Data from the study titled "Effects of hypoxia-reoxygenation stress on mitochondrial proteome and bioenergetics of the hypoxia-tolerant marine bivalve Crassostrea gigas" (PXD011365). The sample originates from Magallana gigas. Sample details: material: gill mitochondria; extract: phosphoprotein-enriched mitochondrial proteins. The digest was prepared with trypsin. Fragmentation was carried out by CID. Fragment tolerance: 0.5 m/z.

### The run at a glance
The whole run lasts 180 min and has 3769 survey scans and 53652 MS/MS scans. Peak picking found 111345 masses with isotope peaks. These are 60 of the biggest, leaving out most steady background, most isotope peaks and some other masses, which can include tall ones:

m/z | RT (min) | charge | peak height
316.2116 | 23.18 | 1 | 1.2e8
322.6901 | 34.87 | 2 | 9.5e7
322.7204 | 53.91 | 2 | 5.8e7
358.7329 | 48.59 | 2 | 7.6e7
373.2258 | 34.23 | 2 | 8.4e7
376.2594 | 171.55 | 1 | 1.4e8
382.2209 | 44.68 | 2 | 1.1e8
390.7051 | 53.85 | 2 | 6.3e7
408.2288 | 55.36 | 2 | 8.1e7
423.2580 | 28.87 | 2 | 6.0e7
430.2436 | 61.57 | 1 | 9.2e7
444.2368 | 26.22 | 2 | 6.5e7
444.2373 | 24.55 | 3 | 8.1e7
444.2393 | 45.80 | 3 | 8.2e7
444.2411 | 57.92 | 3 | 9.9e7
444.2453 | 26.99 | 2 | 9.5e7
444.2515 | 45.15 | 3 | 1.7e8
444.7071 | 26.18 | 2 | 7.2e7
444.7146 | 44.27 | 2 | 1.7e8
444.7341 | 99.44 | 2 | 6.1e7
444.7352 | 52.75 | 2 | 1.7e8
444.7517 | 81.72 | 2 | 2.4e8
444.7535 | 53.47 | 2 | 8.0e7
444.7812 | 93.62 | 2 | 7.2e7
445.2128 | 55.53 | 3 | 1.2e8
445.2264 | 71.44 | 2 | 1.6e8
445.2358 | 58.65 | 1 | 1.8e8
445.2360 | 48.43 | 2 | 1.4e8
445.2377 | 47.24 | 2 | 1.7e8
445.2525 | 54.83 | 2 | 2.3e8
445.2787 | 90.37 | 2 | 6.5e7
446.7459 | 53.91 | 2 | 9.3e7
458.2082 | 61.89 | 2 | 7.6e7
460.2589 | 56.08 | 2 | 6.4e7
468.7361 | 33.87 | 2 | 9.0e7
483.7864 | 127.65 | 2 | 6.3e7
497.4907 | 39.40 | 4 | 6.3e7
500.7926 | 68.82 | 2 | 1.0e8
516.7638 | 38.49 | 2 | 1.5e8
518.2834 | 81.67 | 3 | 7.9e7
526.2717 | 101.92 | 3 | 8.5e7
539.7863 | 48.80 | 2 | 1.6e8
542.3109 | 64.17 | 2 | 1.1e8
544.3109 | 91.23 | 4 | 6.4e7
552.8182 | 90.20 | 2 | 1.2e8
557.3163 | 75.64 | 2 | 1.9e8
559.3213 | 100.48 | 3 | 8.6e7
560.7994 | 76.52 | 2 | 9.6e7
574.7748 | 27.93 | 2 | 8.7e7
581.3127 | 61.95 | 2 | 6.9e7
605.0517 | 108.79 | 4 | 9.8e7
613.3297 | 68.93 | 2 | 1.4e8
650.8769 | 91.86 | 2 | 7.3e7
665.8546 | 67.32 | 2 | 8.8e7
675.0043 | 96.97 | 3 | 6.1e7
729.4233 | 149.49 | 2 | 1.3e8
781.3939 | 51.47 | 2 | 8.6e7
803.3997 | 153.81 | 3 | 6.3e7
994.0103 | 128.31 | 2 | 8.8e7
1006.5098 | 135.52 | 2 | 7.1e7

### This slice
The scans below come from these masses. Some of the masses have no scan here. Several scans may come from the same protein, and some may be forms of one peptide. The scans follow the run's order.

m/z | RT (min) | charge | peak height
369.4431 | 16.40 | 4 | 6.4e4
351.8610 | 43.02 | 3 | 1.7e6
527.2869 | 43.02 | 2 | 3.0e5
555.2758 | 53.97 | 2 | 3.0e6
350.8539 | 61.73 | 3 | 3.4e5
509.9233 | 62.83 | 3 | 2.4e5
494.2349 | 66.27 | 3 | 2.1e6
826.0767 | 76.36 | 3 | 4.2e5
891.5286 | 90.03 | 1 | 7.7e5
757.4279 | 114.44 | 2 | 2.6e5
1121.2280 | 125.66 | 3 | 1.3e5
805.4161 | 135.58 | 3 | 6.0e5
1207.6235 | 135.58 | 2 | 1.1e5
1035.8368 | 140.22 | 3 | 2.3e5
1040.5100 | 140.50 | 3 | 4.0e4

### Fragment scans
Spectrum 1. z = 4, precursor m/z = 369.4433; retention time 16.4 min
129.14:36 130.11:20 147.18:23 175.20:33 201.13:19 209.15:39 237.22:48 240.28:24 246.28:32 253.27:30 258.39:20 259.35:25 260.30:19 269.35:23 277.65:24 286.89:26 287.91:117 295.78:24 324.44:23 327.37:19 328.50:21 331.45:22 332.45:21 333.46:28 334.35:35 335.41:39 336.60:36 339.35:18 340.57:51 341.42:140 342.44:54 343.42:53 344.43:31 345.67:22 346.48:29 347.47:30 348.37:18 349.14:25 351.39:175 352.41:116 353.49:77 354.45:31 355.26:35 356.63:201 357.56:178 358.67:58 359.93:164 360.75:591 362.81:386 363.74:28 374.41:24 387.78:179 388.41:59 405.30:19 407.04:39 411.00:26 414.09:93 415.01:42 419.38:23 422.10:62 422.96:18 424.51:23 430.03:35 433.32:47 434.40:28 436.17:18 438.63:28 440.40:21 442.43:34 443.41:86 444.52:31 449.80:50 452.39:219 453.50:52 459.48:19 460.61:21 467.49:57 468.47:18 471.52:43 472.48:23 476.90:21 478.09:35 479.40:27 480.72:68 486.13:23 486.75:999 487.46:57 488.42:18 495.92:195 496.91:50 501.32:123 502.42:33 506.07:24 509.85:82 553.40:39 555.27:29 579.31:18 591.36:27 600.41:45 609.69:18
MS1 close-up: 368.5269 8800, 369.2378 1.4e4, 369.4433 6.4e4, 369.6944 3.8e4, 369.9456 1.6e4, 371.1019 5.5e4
What each peak is: 175.20 y1 +R | 287.91 y5^2+ | 387.78 y7^2+ +AE | 452.39 y8^2+ +E | 509.85 y9^2+ +D | 351.39 b6^2+ | 486.75 b9^2+ +AEA
Hits:
#1 QKISDEAEAEKAR | 0.99

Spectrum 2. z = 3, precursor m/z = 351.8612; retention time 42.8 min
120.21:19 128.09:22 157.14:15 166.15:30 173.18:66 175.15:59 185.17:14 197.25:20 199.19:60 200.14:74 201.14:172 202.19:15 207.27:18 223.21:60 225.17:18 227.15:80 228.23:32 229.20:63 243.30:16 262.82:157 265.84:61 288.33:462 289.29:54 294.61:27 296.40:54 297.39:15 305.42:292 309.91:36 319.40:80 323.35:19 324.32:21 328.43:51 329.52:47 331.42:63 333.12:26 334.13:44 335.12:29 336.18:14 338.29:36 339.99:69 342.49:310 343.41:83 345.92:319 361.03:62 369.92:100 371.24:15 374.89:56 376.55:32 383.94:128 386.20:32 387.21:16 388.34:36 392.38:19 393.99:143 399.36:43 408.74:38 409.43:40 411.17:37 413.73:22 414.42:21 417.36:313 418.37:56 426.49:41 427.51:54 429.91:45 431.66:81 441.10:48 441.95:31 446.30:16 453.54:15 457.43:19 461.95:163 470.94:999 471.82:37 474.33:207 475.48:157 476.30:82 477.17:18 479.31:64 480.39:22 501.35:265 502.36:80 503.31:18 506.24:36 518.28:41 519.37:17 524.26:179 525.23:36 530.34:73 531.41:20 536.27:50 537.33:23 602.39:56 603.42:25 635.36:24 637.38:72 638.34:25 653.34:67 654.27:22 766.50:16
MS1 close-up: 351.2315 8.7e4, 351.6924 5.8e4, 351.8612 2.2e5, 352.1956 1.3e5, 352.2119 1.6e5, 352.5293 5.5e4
What each peak is: 175.15 y1 +R | 288.33 y2 +I | 417.36 y3 +E | 530.34 y4 +L | 470.94 y8^2+ | 201.14 b2 +LS | 338.29 b3 +H | 524.26 b5 +AD | 262.82 b5^2+ | 637.38 b6 +L | 319.40 b6^2+ | 383.94 b7^2+ +E | 461.95 y8-18^2+ | 173.18 a2 | 345.92 prec-18^3+ | 418.37 y3 M+1 | 525.23 b5 M+1 | 531.41 y4 M+1 | 638.34 b6 M+1
Hits:
#1 LSHADLEIR | 0.99

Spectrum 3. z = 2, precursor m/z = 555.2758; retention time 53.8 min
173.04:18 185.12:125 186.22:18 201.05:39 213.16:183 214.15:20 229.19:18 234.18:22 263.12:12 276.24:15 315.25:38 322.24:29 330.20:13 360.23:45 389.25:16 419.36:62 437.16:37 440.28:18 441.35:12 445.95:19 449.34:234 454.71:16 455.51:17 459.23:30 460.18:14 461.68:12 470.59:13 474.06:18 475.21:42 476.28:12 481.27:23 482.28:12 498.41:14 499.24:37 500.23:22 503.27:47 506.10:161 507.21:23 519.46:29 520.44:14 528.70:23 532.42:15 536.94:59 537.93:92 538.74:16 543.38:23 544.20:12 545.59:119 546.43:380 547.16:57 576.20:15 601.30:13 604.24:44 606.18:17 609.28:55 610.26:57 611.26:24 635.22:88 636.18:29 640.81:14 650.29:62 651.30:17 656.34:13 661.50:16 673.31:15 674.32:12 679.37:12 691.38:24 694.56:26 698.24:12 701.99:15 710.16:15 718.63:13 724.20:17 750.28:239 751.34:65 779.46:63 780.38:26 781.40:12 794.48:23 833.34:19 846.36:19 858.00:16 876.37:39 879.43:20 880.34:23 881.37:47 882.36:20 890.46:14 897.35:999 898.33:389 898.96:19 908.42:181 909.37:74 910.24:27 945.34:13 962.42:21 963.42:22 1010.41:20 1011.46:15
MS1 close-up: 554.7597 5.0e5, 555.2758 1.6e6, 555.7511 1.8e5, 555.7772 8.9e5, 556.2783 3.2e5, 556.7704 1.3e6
What each peak is: 234.18 y2 +SK | 635.22 y6 | 750.28 y7 +D | 897.35 y8 +F | 449.34 y8^2+ | 213.16 b2 +VL | 360.23 b3 +F | 475.21 b4 +D | 604.24 b5 +E | 691.38 b6 +S | 876.37 b8 +GQ | 963.42 b9 +S | 879.43 y8-18 | 880.34 y8-17 | 185.12 a2 | 506.10 y5 or y9^2+ | 546.43 prec-18^2+ | 476.28 b4 M+1 | 636.18 y6 M+1 | 751.34 y7 M+1 | 898.33 y8 M+1
Hits:
#1 VLFDESGQSK | 0.99

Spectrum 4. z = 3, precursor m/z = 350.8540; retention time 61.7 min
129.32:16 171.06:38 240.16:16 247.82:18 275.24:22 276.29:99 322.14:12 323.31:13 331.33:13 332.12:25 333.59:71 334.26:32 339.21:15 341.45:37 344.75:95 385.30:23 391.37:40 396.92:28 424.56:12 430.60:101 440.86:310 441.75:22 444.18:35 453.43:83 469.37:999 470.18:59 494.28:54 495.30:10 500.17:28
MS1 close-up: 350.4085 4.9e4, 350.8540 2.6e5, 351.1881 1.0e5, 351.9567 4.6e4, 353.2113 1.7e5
What each peak is: 275.24 y2 +KK | 276.29 y4^2+ +FE | 333.59 y5^2+ +D | 391.37 y6^2+ +D | 440.86 y7^2+ +V | 469.37 y8^2+ +G | 171.06 b2 +LG | 385.30 b4 +VD | 500.17 b5 +D | 344.75 prec-18^3+
Hits:
#1 LGVDDFEKK | 0.99

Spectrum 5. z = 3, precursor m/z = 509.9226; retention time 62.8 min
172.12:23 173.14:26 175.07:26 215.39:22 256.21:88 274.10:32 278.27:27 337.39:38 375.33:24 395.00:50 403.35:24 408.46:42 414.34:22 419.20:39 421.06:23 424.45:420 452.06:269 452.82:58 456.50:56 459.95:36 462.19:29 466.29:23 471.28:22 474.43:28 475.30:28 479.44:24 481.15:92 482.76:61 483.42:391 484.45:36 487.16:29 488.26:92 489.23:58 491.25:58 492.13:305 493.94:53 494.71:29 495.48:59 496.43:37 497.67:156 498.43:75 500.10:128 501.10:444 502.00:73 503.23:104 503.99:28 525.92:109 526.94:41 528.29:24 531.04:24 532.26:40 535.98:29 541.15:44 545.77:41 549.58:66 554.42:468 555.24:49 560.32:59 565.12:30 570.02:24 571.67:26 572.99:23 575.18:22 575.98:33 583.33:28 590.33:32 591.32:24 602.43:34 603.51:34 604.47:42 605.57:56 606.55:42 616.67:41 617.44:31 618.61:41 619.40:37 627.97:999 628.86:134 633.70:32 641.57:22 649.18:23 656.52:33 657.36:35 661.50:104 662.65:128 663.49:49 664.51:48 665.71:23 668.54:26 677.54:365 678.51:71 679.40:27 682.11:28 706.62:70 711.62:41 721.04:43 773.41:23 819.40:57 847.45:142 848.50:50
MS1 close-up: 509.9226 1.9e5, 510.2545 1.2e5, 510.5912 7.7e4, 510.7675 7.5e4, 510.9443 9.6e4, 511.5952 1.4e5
What each peak is: 525.92 y8^2+ | 554.42 y9^2+ +G | 481.15 y12^3+ +SVF | 492.13 b9^2+ | 483.42 b9-18^2+ | 256.21 y2-18 or b3-18 | 627.97 y10^2+ or b11^2+ | 677.54 y11^2+ or b12^2+
Hits:
#1 SSVFGFDDKDRVR | 0.99

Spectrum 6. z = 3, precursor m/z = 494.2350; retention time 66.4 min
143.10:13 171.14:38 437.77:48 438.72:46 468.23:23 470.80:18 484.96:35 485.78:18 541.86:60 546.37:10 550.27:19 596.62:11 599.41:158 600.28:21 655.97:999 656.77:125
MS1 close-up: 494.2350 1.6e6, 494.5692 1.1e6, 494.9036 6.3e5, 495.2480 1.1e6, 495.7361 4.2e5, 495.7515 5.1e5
What each peak is: 468.23 y8^2+ | 541.86 y9^2+ +F | 599.41 y10^2+ +D | 655.97 y11^2+ +L | 437.77 y11^3+ | 171.14 b2 +AV | 546.37 b5 +LDF
Hits:
#1 AVLDFEDDSGEKR | 0.90

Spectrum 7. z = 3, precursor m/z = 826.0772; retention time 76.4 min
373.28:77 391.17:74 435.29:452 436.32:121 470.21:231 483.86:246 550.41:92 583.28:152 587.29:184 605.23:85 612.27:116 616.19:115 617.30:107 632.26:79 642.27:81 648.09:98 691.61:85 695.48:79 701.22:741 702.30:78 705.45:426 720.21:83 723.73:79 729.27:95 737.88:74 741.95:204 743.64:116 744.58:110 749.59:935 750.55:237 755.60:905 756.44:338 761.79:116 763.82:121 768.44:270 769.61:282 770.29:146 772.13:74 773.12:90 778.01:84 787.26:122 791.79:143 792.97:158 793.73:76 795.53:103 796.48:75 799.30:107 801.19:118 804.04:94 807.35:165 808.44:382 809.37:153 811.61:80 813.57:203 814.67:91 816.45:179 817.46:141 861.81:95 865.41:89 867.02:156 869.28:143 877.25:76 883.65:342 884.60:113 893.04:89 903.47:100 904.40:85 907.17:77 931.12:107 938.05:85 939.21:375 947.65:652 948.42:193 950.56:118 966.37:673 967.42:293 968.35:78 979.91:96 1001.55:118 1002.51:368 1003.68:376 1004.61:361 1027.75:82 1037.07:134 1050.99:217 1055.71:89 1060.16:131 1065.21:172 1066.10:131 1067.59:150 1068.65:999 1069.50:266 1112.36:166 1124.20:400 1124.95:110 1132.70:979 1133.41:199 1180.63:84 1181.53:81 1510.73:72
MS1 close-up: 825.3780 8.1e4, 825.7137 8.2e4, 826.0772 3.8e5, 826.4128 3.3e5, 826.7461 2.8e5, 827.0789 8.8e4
What each peak is: 605.23 y5 | 768.44 y6 +Y | 869.28 y7 +T | 435.29 y7^2+ | 966.37 y8 +P | 483.86 y8^2+ | 612.27 y10^2+ +KE | 705.45 y12^2+ +GE | 761.79 y13^2+ +I | 883.65 y15^2+ +DQ | 947.65 y16^2+ +Q | 632.26 y16^3+ | 1003.68 y17^2+ +I | 1068.65 y18^2+ +E | 1132.70 y19^2+ +Q | 470.21 b4 | 583.28 b5 +I | 1067.59 b9 | 691.61 b12^2+ +GEK | 1510.73 b13 +E | 587.29 y5-18 | 808.44 b7-18 | 795.53 b14-18^2+ | 755.60 y19^3+ or b13^2+ | 809.37 b7-18 M+1 | 967.42 y8 M+1
Hits:
#1 VIQEIQDQIGEKEPTYENTNK | 0.99

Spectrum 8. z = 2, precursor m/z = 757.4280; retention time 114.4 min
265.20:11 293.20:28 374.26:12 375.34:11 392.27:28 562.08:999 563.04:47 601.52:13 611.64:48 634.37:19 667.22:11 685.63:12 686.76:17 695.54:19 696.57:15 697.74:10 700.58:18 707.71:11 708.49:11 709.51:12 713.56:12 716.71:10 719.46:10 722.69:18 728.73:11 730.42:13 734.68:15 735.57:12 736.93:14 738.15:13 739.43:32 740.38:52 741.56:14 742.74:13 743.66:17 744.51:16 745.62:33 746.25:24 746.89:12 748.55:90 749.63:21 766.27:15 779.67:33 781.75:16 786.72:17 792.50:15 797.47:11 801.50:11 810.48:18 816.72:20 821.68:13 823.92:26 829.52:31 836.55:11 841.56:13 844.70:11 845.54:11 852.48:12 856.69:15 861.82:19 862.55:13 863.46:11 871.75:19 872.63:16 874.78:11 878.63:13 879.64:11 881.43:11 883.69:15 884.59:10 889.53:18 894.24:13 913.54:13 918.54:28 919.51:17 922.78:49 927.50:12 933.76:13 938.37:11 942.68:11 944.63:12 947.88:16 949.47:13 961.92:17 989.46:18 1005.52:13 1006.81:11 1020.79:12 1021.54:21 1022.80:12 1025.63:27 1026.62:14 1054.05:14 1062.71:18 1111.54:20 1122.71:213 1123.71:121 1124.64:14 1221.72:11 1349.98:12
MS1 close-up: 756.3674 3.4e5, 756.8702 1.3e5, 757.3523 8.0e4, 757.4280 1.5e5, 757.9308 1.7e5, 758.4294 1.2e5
What each peak is: 829.52 y7 | 1025.63 y9 +PV | 1122.71 y10 +P | 562.08 y10^2+ | 611.64 y11^2+ +V | 293.20 b2 +EY | 392.27 b3 +V | 748.55 prec-18^2+ | 1026.62 y9 M+1 | 1123.71 y10 M+1
Hits:
#1 EYVPPVEVEVLIK | 0.98

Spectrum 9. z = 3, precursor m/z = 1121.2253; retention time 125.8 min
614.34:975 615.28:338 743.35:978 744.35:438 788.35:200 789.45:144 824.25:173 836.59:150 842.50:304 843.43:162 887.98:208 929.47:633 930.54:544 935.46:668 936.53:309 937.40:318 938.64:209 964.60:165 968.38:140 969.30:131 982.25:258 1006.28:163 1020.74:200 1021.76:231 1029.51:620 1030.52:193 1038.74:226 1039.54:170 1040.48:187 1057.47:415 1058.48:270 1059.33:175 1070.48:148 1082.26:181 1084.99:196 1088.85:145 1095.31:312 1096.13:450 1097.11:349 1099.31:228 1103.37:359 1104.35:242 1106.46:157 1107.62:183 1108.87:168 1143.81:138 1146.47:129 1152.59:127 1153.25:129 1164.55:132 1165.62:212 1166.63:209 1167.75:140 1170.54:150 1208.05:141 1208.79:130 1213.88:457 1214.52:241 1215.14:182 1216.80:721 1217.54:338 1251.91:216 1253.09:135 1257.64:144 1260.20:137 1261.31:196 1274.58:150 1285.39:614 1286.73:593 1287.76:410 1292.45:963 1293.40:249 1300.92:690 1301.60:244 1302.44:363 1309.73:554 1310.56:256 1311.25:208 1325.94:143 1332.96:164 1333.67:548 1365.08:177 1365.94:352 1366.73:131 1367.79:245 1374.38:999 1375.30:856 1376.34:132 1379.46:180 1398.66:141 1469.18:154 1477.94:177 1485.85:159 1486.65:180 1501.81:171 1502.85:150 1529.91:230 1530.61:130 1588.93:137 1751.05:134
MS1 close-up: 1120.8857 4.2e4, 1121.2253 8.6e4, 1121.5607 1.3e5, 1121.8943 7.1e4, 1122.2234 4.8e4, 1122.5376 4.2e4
What each peak is: 614.34 y5 | 743.35 y6 +E | 842.50 y7 +V | 929.47 y8 +S | 1057.47 y9 +Q | 1170.54 y10 +I | 1398.66 y12 +ID | 1485.85 y13 +S | 1213.88 y21^2+ | 788.35 b6 | 935.46 b7 +F | 1274.58 b10 +PQN | 1501.81 b12 +NL | 887.98 b14^2+ +C[Carbamidomethyl]I | 982.25 b16^2+ +TS | 1038.74 b17^2+ +I | 1096.13 b18^2+ +D | 1216.80 b20^2+ +IQ | 1260.20 b21^2+ +S | 1309.73 b22^2+ +V | 1374.38 b23^2+ +E | 1529.91 b26^2+ +PVD | 1040.48 y9-17 | 1029.51 b17-18^2+ | 1152.59 b19^2+ or y10-18 | 615.28 y5 M+1 | 744.35 y6 M+1 | 843.43 y7 M+1 | 936.53 b7 M+1 | 1058.48 y9 M+1 | 1502.85 b12 M+1
Hits:
#1 VREQFQFPQNNLC[Carbamidomethyl]ITSIDIQSVEPVDQR as its M+1 isotope | 0.99

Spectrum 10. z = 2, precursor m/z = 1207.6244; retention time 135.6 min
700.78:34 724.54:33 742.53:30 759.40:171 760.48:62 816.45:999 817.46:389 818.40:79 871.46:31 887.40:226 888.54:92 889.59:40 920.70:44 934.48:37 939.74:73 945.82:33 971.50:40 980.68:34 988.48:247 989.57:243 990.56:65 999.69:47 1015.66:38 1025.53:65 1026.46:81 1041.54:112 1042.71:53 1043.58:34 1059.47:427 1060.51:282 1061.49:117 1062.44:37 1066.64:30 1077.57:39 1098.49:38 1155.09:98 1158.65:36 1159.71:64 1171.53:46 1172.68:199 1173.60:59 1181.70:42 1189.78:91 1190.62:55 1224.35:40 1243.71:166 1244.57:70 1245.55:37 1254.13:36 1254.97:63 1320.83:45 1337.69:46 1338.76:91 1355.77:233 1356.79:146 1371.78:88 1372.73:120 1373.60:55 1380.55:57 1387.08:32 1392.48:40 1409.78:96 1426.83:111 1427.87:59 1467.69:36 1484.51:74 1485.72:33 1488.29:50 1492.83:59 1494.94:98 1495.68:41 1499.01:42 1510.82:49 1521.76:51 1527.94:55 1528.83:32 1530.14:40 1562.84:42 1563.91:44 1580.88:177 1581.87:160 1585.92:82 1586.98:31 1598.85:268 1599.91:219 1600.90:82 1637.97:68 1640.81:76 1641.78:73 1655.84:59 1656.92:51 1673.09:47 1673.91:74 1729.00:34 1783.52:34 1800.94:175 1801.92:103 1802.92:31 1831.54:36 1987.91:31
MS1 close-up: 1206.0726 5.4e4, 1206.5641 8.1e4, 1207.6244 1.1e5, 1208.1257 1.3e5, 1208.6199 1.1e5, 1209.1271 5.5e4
What each peak is: 759.40 y6 | 816.45 y7 +G | 887.40 y8 +A | 988.48 y9 +T | 1059.47 y10 +A | 1172.68 y11 +I | 1243.71 y12 +A | 1371.78 y13 +Q | 1585.92 y15 +TL | 1800.94 y18 +GAS | 1043.58 b11 | 1171.53 b12 +Q | 1355.77 b14 +AI | 1426.83 b15 +A | 1527.94 b16 +T | 1598.85 b17 +A | 971.50 y9-17 | 1155.09 y23-18^2+ | 1025.53 b11-18 | 1026.46 b11-17 | 1337.69 b14-18 | 1338.76 b14-17 | 1409.78 b15-17 | 1510.82 b16-17 | 1580.88 b17-18 | 1041.54 y10-18 or y21-18^2+ | 760.48 y6 M+1 | 817.46 y7 M+1 | 888.54 y8 M+1 | 1060.51 y10 M+1 | 1173.60 y11 M+1 | 1244.57 y12 M+1 | 1356.79 b14 M+1 | 1427.87 b15 M+1 | 1528.83 b16 M+1 | 1586.98 y15 M+1 | 1599.91 b17 M+1 | 1801.92 y18 M+1
Hits:
#1 SQVDAIGASTLQAIATAGPEMQVR | 0.99

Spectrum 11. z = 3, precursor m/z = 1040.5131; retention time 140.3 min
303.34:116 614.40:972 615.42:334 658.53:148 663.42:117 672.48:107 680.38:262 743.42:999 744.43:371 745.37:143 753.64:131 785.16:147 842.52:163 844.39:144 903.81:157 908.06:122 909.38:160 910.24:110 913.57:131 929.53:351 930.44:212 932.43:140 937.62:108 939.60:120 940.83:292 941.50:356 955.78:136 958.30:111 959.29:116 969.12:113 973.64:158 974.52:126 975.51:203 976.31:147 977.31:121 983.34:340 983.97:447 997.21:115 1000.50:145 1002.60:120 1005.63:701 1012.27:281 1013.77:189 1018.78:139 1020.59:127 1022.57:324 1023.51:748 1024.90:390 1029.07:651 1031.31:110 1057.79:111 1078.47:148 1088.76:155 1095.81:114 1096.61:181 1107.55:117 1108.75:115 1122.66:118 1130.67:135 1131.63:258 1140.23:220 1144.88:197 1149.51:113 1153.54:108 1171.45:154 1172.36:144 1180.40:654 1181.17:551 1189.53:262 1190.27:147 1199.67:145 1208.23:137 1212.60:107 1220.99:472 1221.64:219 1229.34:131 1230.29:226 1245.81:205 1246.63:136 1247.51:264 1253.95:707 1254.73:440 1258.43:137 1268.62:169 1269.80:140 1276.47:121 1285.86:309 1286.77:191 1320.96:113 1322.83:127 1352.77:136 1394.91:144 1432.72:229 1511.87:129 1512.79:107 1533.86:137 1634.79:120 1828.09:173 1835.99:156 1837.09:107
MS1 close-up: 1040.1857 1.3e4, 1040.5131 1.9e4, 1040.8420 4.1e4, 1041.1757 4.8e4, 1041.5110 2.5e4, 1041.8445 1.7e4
What each peak is: 303.34 y2 +QR | 614.40 y5 +PVD | 743.42 y6 +E | 842.52 y7 +V | 929.53 y8 +S | 937.62 y16^2+ | 1220.99 y21^2+ | 680.38 b5 | 1533.86 b12 | 1634.79 b13 +T | 975.51 b16^2+ +SID | 1253.95 b21^2+ | 1130.67 b19-18^2+ | 1180.40 b20-18^2+ | 615.42 y5 M+1 | 744.43 y6 M+1 | 930.44 y8 M+1
Hits:
#1 EQFQFPQNNLC[Propionamide]ITSIDIQSVEPVDQR | 0.40

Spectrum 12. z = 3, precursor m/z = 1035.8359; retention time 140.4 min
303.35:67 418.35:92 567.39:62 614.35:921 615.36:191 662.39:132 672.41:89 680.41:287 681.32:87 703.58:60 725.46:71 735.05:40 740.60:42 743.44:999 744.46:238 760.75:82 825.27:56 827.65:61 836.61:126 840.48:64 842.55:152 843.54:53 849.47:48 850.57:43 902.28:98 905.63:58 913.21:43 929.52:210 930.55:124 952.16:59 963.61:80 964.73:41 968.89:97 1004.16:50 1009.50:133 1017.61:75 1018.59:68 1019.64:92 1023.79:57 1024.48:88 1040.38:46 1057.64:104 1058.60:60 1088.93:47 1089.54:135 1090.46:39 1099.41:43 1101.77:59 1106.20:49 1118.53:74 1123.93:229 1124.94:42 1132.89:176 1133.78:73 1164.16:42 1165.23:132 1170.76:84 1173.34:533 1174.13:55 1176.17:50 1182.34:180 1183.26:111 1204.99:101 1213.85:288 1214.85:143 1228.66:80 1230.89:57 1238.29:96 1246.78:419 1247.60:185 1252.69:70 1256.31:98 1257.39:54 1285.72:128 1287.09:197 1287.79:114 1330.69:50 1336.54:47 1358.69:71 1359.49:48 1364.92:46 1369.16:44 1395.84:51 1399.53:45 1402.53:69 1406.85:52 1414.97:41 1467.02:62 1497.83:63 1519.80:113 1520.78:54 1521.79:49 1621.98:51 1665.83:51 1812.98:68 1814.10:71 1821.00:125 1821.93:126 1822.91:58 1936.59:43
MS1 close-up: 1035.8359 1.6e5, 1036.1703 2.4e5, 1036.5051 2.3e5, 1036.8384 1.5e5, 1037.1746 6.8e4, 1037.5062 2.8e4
What each peak is: 303.35 y2 +QR | 418.35 y3 +D | 614.35 y5 +PV | 743.44 y6 +E | 842.55 y7 +V | 929.52 y8 +S | 1057.64 y9 +Q | 1170.76 y10 +I | 1285.72 y11 +D | 1165.23 y20^2+ | 1213.85 y21^2+ +P | 1287.09 y22^2+ +F | 680.41 b5 | 905.63 b7 +PQ | 1019.64 b8 +N | 1519.80 b12 | 1821.00 b15 +TSI | 968.89 b16^2+ +D | 1132.89 b19^2+ +IQS | 1182.34 b20^2+ +V | 1246.78 b21^2+ +E | 725.46 y6-18 | 662.39 b5-18 | 1228.66 b10-18 | 902.28 b15-18^2+ | 1173.34 b20-18^2+ | 615.36 y5 M+1 | 681.32 b5 M+1 | 744.46 y6 M+1 | 843.54 y7 M+1 | 1058.60 y9 M+1 | 1520.78 b12 M+1 | 1821.93 b15 M+1
Hits:
#1 EQFQFPQNNLC[Carbamidomethyl]ITSIDIQSVEPVDQR | 0.99

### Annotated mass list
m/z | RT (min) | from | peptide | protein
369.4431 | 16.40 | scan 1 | QKISDEAEAEKAR | Major vault protein (K1QQR1)
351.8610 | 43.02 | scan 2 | LSHADLEIR | Major vault protein (K1QQR1)
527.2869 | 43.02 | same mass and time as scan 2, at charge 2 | LSHADLEIR | Major vault protein (K1QQR1)
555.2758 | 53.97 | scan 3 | VLFDESGQSK | Major vault protein (K1QQR1)
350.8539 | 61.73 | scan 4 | LGVDDFEKK | Uncharacterized protein (A0A8W8KSV2)
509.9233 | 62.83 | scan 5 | SSVFGFDDKDRVR | Major vault protein (K1QQR1)
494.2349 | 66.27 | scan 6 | AVLDFEDDSGEKR | Major vault protein (K1QQR1)
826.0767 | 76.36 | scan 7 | VIQEIQDQIGEKEPTYENTNK | Uncharacterized protein (A0A8W8KSV2)
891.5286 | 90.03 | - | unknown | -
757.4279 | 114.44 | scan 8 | EYVPPVEVEVLIK | Major vault protein (K1QQR1)
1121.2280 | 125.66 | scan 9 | VREQFQFPQNNLC[Carbamidomethyl]ITSIDIQSVEPVDQR as its M+1 isotope | Major vault protein (K1QQR1)
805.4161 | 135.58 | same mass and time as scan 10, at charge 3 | SQVDAIGASTLQAIATAGPEMQVR | Major vault protein (K1QQR1)
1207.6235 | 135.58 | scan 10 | SQVDAIGASTLQAIATAGPEMQVR | Major vault protein (K1QQR1)
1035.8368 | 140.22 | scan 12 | EQFQFPQNNLC[Carbamidomethyl]ITSIDIQSVEPVDQR | Major vault protein (K1QQR1)
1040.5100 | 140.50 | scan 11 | EQFQFPQNNLC[Propionamide]ITSIDIQSVEPVDQR (only a guess) | Major vault protein (K1QQR1), if the peptide is right

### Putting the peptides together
- Scans 1, 2, 3, 5, 6, 8, 9, 10 and 12: 9 peptides of Major vault protein (CGI_10024475, K1QQR1, Magallana gigas). These scans cover residues 75-93, 127-139, 364-376, 599-637, 679-691 and 785-808 of its 857 residues. Scan 11 may belong here too.
- Scans 4 and 7: 2 peptides of Uncharacterized protein (A0A8W8KSV2, Magallana gigas). These scans cover residues 65-73 and 354-374 of its 523 residues.